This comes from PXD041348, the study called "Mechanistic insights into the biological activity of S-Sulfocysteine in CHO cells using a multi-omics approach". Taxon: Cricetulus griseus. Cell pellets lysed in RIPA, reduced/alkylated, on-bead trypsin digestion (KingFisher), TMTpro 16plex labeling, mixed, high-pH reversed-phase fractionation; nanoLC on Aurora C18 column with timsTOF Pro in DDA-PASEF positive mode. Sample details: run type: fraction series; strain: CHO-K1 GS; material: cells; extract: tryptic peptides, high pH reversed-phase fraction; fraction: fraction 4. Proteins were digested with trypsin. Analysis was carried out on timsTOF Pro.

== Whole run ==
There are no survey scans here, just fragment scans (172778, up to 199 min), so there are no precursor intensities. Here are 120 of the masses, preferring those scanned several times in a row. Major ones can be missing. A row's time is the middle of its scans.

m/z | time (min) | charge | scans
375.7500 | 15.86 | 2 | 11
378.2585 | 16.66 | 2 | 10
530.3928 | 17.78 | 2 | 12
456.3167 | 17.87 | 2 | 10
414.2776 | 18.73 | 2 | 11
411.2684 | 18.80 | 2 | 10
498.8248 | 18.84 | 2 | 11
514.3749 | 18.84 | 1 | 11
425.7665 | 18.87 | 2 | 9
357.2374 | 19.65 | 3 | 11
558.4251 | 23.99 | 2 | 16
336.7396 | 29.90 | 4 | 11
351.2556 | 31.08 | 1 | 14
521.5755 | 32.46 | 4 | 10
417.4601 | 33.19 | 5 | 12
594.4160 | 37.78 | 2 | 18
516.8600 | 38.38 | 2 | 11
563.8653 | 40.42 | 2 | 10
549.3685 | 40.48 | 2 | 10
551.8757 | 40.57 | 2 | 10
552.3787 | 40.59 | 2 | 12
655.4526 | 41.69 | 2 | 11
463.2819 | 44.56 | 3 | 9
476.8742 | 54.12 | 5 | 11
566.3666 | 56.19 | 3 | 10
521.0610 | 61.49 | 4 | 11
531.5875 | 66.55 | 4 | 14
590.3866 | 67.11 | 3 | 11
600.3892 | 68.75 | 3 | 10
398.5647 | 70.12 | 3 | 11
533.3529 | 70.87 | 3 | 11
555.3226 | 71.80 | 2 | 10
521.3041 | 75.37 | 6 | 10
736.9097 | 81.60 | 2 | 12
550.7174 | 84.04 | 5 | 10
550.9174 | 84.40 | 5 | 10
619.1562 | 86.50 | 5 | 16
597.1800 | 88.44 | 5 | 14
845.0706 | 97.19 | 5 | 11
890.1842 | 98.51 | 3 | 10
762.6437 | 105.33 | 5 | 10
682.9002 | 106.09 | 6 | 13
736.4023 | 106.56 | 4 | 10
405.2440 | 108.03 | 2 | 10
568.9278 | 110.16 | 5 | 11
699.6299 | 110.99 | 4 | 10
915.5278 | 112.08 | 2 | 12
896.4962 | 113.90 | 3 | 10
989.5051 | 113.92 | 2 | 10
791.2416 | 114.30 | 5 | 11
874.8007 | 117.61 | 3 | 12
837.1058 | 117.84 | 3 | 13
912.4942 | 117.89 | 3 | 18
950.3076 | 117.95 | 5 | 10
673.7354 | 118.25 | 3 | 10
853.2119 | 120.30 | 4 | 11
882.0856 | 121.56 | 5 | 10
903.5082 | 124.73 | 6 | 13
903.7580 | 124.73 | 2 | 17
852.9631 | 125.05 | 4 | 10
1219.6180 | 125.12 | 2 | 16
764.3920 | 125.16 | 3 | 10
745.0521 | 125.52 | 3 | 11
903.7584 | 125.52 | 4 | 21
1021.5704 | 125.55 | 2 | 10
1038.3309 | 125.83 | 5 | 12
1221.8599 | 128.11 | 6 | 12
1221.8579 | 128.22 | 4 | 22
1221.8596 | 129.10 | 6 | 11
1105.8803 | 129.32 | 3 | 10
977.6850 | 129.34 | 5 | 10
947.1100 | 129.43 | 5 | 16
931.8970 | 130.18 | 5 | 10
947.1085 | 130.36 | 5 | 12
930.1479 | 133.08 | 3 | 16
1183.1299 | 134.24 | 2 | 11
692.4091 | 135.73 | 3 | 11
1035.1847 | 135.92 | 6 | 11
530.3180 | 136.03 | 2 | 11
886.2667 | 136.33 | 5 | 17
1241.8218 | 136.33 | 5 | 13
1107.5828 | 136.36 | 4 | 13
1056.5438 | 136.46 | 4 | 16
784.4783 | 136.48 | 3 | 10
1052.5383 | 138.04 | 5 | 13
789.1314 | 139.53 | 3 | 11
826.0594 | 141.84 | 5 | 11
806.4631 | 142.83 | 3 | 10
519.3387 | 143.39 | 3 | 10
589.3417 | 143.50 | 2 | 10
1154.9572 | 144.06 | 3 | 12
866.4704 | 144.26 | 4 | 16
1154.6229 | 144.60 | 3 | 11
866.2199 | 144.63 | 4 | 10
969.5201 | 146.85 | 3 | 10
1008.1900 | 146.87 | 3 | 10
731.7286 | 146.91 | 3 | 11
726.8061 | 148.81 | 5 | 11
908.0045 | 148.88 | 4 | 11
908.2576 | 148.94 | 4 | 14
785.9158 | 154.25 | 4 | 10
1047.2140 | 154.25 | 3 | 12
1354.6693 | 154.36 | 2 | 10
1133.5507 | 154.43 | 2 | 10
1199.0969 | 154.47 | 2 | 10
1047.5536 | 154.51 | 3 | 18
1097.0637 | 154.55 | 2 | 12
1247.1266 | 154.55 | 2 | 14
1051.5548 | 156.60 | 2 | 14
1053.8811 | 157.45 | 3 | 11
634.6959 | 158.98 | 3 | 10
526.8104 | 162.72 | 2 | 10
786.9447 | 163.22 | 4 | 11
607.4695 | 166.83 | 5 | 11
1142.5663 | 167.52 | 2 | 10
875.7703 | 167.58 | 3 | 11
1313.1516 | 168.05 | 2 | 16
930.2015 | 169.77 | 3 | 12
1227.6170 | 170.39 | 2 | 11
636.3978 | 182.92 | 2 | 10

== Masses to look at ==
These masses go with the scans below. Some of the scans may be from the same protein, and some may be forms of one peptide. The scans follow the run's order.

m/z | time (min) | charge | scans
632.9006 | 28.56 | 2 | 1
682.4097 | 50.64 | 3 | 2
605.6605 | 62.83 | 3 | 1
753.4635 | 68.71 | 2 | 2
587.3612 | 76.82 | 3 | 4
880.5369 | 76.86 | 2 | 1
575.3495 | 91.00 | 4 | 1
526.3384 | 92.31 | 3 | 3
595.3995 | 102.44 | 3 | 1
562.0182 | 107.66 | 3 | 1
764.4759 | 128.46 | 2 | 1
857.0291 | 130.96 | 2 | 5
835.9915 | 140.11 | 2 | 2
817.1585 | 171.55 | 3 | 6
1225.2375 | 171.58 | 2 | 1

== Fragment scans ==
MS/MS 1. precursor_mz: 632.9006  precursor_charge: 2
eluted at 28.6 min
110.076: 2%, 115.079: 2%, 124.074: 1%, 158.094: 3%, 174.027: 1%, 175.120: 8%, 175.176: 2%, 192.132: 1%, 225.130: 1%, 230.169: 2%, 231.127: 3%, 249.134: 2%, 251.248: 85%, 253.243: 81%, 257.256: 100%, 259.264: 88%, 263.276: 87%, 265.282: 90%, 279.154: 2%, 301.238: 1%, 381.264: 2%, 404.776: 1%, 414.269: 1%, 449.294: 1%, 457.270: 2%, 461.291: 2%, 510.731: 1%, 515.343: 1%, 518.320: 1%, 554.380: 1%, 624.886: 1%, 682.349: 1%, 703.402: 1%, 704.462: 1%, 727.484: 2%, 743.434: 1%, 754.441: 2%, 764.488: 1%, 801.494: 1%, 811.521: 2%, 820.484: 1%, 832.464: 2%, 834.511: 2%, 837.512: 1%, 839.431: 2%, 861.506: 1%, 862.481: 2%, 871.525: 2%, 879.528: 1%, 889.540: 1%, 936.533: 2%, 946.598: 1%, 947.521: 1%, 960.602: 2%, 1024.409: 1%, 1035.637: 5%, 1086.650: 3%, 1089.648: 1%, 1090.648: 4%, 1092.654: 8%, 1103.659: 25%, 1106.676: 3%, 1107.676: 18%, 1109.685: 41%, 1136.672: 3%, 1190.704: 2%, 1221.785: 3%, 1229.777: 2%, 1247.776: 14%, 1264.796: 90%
ID: unassigned

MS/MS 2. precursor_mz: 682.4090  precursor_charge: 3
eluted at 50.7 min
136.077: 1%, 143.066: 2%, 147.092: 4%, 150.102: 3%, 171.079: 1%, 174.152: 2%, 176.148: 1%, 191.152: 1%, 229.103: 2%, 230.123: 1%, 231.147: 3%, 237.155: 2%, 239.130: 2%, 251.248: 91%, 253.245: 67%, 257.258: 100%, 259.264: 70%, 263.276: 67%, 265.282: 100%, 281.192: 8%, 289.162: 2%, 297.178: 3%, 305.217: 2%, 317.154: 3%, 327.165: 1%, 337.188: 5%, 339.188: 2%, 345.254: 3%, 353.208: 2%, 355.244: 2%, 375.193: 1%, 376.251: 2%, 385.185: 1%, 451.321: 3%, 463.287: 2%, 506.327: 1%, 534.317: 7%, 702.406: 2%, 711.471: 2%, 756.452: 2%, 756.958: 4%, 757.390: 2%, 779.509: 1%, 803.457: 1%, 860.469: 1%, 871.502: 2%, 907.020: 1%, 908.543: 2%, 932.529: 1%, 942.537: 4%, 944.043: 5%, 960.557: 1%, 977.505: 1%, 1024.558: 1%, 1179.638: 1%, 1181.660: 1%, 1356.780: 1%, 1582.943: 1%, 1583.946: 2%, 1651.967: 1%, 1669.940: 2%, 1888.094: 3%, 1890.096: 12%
ID: [TMTpro]-ASAPATSSQGK[TMTpro]K[TMTpro]
Certainty: 90%
Protein: Ribosome-binding protein 1 (I79_001876, G3GVX1)
Labelled peaks: 376.251 b(1), 451.321 y(1), 463.287 b(2), 506.327 a(3), 534.317 b(3), 702.406 b(5), 756.452 y(9)^2, 803.457 b(6), 977.505 b(8), 1582.943 y(10), 1583.946 y(10) 13C, 1651.967 y(11)-H2O, 1669.940 y(11)

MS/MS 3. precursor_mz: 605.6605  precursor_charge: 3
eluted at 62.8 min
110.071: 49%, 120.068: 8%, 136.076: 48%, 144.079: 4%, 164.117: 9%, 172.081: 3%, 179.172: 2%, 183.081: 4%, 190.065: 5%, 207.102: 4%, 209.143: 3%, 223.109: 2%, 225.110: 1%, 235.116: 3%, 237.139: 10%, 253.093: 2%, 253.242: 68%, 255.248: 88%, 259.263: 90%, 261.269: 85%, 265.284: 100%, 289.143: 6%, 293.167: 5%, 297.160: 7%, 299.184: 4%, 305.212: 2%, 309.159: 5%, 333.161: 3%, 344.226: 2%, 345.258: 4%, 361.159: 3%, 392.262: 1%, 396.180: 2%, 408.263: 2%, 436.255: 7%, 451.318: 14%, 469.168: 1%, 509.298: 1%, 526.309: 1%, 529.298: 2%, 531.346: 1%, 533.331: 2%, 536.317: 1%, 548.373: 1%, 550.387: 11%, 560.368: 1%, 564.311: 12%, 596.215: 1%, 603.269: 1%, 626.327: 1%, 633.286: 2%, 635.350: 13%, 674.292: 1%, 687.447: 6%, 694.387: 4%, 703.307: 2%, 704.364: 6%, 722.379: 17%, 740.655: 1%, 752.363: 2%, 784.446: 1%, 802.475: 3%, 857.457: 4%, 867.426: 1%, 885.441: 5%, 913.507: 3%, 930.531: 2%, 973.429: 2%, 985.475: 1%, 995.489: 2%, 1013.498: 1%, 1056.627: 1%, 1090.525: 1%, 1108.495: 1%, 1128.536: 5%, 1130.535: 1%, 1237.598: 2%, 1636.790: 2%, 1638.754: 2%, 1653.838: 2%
ID: [TMTpro]-MQASYQDHVK[TMTpro]
Certainty: 99%
Protein: Ribosome-binding protein 1 (I79_001876, G3GVX1)
Labelled peaks: 110.071 imm(H), 136.076 imm(Y), 305.212 tag ion, 344.226 y(3)^2, 408.263 a(1), 436.255 b(1), 451.318 y(1), 536.317 a(2), 550.387 y(2), 564.311 b(2), 626.327 y(8)^2, 635.350 b(3), 687.447 y(3), 694.387 a(4), 704.364 b(4)-H2O, 722.379 b(4), 802.475 y(4), 867.426 b(5)-H2O, 885.441 b(5), 913.507 y(5)-NH3, 930.531 y(5), 995.489 b(6)-H2O, 1013.498 b(6), 1128.536 b(7)

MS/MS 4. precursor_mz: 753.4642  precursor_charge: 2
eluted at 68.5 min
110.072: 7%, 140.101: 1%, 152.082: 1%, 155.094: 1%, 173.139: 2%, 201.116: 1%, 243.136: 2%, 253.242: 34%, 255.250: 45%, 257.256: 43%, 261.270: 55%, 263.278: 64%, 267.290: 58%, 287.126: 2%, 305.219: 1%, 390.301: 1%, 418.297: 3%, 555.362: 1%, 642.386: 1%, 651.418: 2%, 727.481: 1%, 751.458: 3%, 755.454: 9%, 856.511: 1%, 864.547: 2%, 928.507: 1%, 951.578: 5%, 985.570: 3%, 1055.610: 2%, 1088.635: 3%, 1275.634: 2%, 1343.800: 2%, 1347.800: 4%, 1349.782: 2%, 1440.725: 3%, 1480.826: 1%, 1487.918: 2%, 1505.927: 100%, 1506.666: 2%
ID: [TMTpro]-LHSLTQAK[TMTpro]
Certainty: 90%
Protein: Ribosome-binding protein 1 (I79_001876, G3GVX1)
Labelled peaks: 110.072 imm(H), 390.301 a(1), 418.297 b(1), 555.362 b(2), 642.386 b(3), 751.458 y(4), 856.511 b(5), 864.547 y(5), 951.578 y(6), 1055.610 b(7), 1088.635 y(7), 1505.927 prec

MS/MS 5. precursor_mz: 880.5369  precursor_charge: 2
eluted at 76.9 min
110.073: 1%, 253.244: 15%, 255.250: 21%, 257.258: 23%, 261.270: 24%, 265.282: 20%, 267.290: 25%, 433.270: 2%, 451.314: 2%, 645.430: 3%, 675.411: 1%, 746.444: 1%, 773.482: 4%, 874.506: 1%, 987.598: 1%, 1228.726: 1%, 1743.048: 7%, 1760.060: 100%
ID: [TMTpro]-QVLQLQASHK[TMTpro]
Certainty: 90%
Protein: Ribosome-binding protein 1 (I79_001876, G3GVX1)
Labelled peaks: 110.073 imm(H), 433.270 b(1), 451.314 y(1), 645.430 b(3), 675.411 y(3), 746.444 y(4), 773.482 b(4), 874.506 y(5), 987.598 y(6), 1228.726 y(8), 1760.060 prec

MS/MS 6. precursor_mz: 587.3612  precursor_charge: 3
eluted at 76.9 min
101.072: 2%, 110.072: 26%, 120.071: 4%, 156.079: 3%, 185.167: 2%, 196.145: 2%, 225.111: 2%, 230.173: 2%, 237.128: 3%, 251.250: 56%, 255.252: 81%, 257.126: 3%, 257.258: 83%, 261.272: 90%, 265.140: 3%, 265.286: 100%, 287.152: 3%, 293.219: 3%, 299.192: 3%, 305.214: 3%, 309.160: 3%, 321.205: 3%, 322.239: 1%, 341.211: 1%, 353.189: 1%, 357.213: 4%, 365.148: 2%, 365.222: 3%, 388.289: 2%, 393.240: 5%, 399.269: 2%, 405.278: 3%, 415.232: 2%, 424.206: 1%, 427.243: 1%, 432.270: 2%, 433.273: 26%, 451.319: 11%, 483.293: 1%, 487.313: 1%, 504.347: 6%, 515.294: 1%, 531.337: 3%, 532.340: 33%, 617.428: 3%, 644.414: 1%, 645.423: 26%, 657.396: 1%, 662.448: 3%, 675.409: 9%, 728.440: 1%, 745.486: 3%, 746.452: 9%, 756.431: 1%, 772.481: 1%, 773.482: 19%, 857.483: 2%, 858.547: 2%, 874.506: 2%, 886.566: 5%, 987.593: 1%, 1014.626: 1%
The same neutral mass as scan 5, in a different charge state and at about the same time. Recurring here: that scan's b(1), b(3), b(4), y(1), y(3), y(4), y(5) and y(6).
ID: [TMTpro]-QVLQLQASHK[TMTpro]
Certainty: 99%
Protein: Ribosome-binding protein 1 (I79_001876, G3GVX1)
Labelled peaks: 101.072 imm(Q), 110.072 imm(H), 305.214 tag ion, 405.278 a(1), 433.273 b(1), 451.319 y(1), 483.293 internal LQLQ, 504.347 a(2), 532.340 b(2), 617.428 a(3), 645.423 b(3), 657.396 y(3)-H2O, 675.409 y(3), 728.440 y(4)-H2O, 745.486 a(4), 746.452 y(4), 773.482 b(4), 857.483 y(5)-NH3, 874.506 y(5), 886.566 b(5), 987.593 y(6), 1014.626 b(6)

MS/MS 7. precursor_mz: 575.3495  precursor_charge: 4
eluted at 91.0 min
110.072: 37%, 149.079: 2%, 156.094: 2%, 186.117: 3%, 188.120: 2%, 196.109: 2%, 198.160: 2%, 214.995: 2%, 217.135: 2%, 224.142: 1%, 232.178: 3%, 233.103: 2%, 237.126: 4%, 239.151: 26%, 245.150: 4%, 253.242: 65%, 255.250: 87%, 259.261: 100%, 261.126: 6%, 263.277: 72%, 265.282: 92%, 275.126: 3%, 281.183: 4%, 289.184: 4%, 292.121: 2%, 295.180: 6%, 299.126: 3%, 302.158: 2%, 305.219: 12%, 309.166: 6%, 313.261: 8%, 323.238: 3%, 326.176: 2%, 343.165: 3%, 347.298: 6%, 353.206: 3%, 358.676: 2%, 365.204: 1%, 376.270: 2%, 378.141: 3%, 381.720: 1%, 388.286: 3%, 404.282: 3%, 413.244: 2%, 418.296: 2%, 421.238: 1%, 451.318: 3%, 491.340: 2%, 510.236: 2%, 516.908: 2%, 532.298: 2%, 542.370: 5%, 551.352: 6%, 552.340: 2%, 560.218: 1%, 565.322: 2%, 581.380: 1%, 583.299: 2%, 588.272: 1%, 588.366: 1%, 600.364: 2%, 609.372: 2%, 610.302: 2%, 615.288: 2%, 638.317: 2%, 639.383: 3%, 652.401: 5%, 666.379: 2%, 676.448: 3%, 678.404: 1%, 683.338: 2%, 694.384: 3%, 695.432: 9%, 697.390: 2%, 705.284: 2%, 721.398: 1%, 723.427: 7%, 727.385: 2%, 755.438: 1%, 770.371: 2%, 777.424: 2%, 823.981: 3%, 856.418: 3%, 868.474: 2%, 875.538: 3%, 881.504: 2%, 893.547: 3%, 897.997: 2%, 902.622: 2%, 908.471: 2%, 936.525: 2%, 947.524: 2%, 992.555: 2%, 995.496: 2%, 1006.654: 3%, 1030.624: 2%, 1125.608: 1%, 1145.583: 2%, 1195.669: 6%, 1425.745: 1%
ID: [TMTpro]-VFTAITK[TMTpro]HPDEK[TMTpro]
Certainty: 85%
Protein: Ceramide synthase 6 (Cers6, A0A8C2N5K5)
Labelled peaks: 110.072 imm(H), 404.282 b(1), 451.318 y(1), 551.352 b(2), 652.401 b(3), 723.427 b(4), 823.981 y(9)^2

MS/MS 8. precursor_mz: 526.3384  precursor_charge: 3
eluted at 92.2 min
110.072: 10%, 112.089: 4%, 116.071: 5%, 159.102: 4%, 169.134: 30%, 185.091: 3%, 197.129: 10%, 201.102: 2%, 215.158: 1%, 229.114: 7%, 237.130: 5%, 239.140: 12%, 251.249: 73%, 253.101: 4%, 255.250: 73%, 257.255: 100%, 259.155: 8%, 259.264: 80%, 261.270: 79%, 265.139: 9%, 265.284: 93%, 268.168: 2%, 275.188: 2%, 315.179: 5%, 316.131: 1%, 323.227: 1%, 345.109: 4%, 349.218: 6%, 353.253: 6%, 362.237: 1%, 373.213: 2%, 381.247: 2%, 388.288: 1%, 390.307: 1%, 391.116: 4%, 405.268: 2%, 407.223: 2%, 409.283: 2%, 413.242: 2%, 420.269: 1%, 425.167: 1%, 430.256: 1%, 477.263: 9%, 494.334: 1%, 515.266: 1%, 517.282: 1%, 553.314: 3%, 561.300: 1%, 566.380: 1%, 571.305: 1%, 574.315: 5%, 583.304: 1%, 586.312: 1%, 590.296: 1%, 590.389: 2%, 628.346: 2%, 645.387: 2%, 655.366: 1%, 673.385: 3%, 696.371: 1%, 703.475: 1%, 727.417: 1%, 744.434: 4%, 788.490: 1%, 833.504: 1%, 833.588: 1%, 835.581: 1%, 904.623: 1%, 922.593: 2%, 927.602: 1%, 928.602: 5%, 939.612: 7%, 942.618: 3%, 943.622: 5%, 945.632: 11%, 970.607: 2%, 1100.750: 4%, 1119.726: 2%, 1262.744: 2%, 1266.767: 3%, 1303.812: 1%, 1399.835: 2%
ID: [TMTpro]-GDPVAILK[TMTpro]R
Certainty: 90%
Protein: Ribosome-binding protein 1 (I79_001876, G3GVX1)
Labelled peaks: 362.237 b(1), 477.263 b(2), 574.315 b(3), 590.389 y(2)-NH3, 645.387 a(4), 655.366 b(4)-H2O, 673.385 b(4), 703.475 y(3)-NH3, 744.434 b(5), 833.588 y(4), 904.623 y(5), 1100.750 y(7)

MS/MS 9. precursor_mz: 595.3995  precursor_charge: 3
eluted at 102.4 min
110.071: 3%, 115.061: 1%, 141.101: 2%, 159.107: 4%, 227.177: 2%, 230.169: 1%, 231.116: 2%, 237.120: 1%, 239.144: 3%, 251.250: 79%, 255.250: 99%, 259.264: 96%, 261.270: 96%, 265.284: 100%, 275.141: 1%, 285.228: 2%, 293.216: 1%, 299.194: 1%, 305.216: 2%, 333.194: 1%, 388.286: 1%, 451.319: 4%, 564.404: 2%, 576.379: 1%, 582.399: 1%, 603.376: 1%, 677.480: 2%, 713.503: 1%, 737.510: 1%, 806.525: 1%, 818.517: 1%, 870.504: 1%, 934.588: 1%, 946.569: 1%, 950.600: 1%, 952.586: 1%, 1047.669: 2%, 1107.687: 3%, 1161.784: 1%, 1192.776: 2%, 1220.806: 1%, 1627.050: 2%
ID: [TMTpro]-K[TMTpro]LQELIK[TMTpro]
Certainty: 45%
Other candidates: [TMTpro]-K[TMTpro]LQELLK[TMTpro] (confidence 45%)
Mass alone cannot separate the I and L versions.
Protein: Ribosome-binding protein 1 (I79_001876, G3GVX1)
Labelled peaks under the best match: 451.319 y(1), 564.404 y(2), 677.480 y(3), 737.510 b(1), 806.525 y(4), 934.588 y(5), 1047.669 y(6), 1107.687 b(4), 1220.806 b(5)

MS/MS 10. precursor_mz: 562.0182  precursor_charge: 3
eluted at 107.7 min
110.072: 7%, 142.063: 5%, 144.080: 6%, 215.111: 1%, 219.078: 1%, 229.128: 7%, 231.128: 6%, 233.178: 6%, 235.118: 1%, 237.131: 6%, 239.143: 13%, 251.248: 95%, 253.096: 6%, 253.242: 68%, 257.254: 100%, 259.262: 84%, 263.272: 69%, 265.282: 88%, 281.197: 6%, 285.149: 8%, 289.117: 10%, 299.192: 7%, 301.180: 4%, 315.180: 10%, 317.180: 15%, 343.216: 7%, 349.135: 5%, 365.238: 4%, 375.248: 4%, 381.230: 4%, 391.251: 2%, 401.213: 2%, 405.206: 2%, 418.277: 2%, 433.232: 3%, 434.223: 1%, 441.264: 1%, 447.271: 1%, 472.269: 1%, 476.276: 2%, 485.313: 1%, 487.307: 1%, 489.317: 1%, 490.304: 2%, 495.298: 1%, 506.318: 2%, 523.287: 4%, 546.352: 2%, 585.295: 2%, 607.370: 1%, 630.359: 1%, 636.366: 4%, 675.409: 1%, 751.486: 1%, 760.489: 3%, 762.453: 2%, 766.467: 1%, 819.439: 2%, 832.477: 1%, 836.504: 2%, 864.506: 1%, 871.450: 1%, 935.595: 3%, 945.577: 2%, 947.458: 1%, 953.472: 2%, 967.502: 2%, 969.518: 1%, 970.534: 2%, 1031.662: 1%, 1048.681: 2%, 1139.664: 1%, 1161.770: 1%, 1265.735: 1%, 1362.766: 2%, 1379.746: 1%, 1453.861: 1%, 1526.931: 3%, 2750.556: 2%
ID: [TMTpro]-SMLLSAIGK[TMTpro]R
Certainty: 90%
Protein: ATP-binding cassette sub-family F member 2 (A0A8C2LNA2)
Labelled peaks: 523.287 b(2), 636.366 b(3), 935.595 y(6), 1031.662 y(7)-NH3, 1048.681 y(7), 1161.770 y(8)

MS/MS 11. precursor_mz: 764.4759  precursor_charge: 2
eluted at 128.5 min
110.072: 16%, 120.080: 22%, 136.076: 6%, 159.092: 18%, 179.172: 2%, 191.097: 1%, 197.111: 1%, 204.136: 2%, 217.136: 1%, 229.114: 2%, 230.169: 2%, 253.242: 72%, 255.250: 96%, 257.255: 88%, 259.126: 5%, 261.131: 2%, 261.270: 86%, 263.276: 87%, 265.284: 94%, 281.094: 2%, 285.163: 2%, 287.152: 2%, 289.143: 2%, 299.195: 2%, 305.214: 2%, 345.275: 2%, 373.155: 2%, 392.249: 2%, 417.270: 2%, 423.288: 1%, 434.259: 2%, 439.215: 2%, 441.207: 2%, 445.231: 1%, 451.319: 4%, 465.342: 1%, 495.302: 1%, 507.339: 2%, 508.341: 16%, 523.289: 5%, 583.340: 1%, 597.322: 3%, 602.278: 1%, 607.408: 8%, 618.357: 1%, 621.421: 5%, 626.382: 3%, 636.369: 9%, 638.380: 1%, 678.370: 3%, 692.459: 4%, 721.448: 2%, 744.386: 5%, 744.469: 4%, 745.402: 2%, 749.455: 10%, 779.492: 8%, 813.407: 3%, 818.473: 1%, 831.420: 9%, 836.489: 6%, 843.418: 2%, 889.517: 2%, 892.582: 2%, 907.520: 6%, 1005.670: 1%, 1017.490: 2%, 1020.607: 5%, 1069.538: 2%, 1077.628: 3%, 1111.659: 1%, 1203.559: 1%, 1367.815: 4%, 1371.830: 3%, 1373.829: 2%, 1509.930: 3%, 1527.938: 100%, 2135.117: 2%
Compared with scan 10, this peptide measures about 156.10 Da lighter. The peaks in common include scan 10's b(2) and b(3). Moved by the same mass: scan 10's y(6) to 779.492 (y(5) here), y(7) to 892.582 (y(6) here), y(8) to 1005.670 (y(7) here).
ID: [TMTpro]-SMLLSAIGK[TMTpro]
Certainty: 90%
Protein: ATP-binding cassette sub-family F member 2 (A0A8C2LNA2)
Labelled peaks: 305.214 tag ion, 392.249 b(1), 451.319 y(1), 508.341 y(2), 523.289 b(2), 618.357 b(3)-H2O, 621.421 y(3), 636.369 b(3), 692.459 y(4), 749.455 b(4), 779.492 y(5), 818.473 b(5)-H2O, 836.489 b(5), 889.517 b(6)-H2O, 892.582 y(6), 907.520 b(6), 1005.670 y(7), 1020.607 b(7), 1077.628 b(8), 1527.938 prec
Likely co-fragmented peptide: [TMTpro]-EYFSWEGAFQHVGK[TMTpro] [z=3] - 597.322 b(2), 607.408 y(3), 744.386 b(3), 744.469 y(4), 831.420 b(4), 1203.559 b(7)

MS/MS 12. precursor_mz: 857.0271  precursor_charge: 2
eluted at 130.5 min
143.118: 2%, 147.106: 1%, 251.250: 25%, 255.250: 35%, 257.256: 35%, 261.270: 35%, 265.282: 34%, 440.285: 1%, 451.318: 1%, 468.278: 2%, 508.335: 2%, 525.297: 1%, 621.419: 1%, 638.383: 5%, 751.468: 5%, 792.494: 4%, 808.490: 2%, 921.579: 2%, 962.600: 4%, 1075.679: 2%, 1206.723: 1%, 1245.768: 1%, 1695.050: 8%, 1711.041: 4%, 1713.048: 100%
ID: [TMTpro]-YGLIGLNGIGK[TMTpro]
Certainty: 90%
Protein: ATP-binding cassette sub-family F member 2 (A0A8C2LNA2)
Labelled peaks: 440.285 a(1), 451.318 y(1), 468.278 b(1), 508.335 y(2), 525.297 b(2), 621.419 y(3), 638.383 b(3), 751.468 b(4), 792.494 y(5), 808.490 b(5), 921.579 b(6), 962.600 y(7), 1075.679 y(8), 1245.768 y(10), 1713.048 prec

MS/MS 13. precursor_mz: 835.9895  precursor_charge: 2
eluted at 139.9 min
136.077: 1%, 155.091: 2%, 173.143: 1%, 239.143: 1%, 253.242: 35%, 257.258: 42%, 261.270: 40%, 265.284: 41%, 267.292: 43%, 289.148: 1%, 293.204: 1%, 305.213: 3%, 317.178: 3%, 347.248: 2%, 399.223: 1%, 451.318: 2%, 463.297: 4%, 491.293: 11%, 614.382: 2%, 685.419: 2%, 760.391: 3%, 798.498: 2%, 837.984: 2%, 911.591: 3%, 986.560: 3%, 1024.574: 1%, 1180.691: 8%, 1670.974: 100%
ID: [TMTpro]-WPGDILAYK[TMTpro]
Certainty: 90%
Protein: ATP-binding cassette sub-family F member 2 (A0A8C2LNA2)
Labelled peaks: 136.077 imm(Y), 305.213 tag ion, 451.318 y(1), 463.297 a(1), 491.293 b(1), 614.382 y(2), 685.419 y(3), 760.391 b(4), 798.498 y(4), 911.591 y(5), 986.560 b(6), 1180.691 y(8), 1670.974 prec

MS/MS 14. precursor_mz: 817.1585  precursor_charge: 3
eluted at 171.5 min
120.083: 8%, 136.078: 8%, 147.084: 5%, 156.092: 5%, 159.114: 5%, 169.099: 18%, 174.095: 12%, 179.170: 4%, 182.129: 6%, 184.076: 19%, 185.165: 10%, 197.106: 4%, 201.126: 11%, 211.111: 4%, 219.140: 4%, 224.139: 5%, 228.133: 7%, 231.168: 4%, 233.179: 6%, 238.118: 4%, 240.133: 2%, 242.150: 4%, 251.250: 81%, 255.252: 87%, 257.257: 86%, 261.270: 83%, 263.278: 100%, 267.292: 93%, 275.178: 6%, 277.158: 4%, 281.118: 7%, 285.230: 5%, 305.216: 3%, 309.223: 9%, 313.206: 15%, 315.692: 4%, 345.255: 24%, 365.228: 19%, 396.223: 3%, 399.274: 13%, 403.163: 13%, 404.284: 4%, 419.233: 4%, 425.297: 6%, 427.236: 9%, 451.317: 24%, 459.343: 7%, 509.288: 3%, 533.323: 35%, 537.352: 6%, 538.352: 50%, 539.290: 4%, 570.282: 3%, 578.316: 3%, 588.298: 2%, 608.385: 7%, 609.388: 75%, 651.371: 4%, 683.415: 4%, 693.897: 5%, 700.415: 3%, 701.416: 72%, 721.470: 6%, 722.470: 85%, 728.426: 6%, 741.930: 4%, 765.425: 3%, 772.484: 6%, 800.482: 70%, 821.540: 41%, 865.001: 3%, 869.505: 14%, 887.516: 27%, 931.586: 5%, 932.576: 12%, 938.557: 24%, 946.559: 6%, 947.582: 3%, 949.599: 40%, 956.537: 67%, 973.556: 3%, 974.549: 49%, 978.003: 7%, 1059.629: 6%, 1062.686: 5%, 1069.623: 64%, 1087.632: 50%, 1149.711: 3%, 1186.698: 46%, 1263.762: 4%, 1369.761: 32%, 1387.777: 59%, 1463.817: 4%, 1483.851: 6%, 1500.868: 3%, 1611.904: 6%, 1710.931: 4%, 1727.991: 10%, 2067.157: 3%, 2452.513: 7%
ID: [TMTpro]-VEPAVSSIVNSIQVLASK[TMTpro]
Certainty: 99%
Protein: Ribosome-binding protein 1 (I79_001876, G3GVX1)
Labelled peaks: 169.099 internal PA, 228.133 internal QV, 242.150 internal IQ, 305.216 tag ion, 404.284 b(1), 451.317 y(1), 533.323 b(2), 538.352 y(2), 609.388 y(3), 701.416 b(4), 722.470 y(4), 772.484 a(5), 800.482 b(5), 821.540 y(5), 869.505 b(6)-H2O, 887.516 b(6), 931.586 y(6)-H2O, 932.576 y(6)-NH3, 946.559 a(7), 949.599 y(6), 956.537 b(7)-H2O, 974.549 b(7), 1062.686 y(7), 1069.623 b(8)-H2O, 1087.632 b(8), 1149.711 y(8), 1186.698 b(9), 1263.762 y(9), 1369.761 b(11)-H2O, 1387.777 b(11), 1483.851 b(12)-NH3, 1500.868 b(12), 1611.904 b(13)-NH3, 1727.991 b(14)

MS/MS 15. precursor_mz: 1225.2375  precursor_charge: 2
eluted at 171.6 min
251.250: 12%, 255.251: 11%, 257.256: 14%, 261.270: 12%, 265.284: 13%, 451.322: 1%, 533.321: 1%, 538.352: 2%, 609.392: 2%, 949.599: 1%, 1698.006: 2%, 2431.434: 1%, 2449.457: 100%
Same neutral mass as scan 14, at another charge and at about the same time. The peaks in common include scan 14's b(2), y(1), y(2), y(3) and y(6).
ID: [TMTpro]-VEPAVSSIVNSIQVLASK[TMTpro]
Certainty: 90%
Protein: Ribosome-binding protein 1 (I79_001876, G3GVX1)
Labelled peaks: 451.322 y(1), 533.321 b(2), 538.352 y(2), 609.392 y(3), 949.599 y(6), 2449.457 prec

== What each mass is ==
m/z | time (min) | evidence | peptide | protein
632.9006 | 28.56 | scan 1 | unassigned | -
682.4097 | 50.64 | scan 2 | [TMTpro]-ASAPATSSQGK[TMTpro]K[TMTpro] | Ribosome-binding protein 1 (G3GVX1)
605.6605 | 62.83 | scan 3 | [TMTpro]-MQASYQDHVK[TMTpro] | Ribosome-binding protein 1 (G3GVX1)
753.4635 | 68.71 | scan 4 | [TMTpro]-LHSLTQAK[TMTpro] | Ribosome-binding protein 1 (G3GVX1)
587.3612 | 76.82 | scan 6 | [TMTpro]-QVLQLQASHK[TMTpro] | Ribosome-binding protein 1 (G3GVX1)
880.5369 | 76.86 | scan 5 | [TMTpro]-QVLQLQASHK[TMTpro] | Ribosome-binding protein 1 (G3GVX1)
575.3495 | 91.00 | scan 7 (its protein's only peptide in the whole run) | [TMTpro]-VFTAITK[TMTpro]HPDEK[TMTpro] | Cers6 (rests on one peptide)
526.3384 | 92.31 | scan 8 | [TMTpro]-GDPVAILK[TMTpro]R | Ribosome-binding protein 1 (G3GVX1)
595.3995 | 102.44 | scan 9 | [TMTpro]-K[TMTpro]LQELIK[TMTpro] (I or L uncertain) | Ribosome-binding protein 1 (G3GVX1)
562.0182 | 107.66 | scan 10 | [TMTpro]-SMLLSAIGK[TMTpro]R | ATP-binding cassette sub-family F member 2 (A0A8C2LNA2)
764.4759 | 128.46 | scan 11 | [TMTpro]-SMLLSAIGK[TMTpro] | ATP-binding cassette sub-family F member 2 (A0A8C2LNA2)
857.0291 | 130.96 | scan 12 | [TMTpro]-YGLIGLNGIGK[TMTpro] | ATP-binding cassette sub-family F member 2 (A0A8C2LNA2)
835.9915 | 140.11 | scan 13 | [TMTpro]-WPGDILAYK[TMTpro] | ATP-binding cassette sub-family F member 2 (A0A8C2LNA2)
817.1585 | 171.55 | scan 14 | [TMTpro]-VEPAVSSIVNSIQVLASK[TMTpro] | Ribosome-binding protein 1 (G3GVX1)
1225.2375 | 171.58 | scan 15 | [TMTpro]-VEPAVSSIVNSIQVLASK[TMTpro] | Ribosome-binding protein 1 (G3GVX1)

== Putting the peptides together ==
- Scans 2, 3, 4, 5, 6, 8, 9, 14 and 15: 7 peptides of Ribosome-binding protein 1 (I79_001876, G3GVX1). These scans cover residues 34-51, 74-85, 789-797, 859-868, 962-971, 1136-1143 and 1460-1466 of its 2009 residues.
- Scans 10, 11, 12 and 13: 4 peptides of ATP-binding cassette sub-family F member 2 (A0A8C2LNA2). These scans cover residues 121-141 and 601-609 of its 630 residues.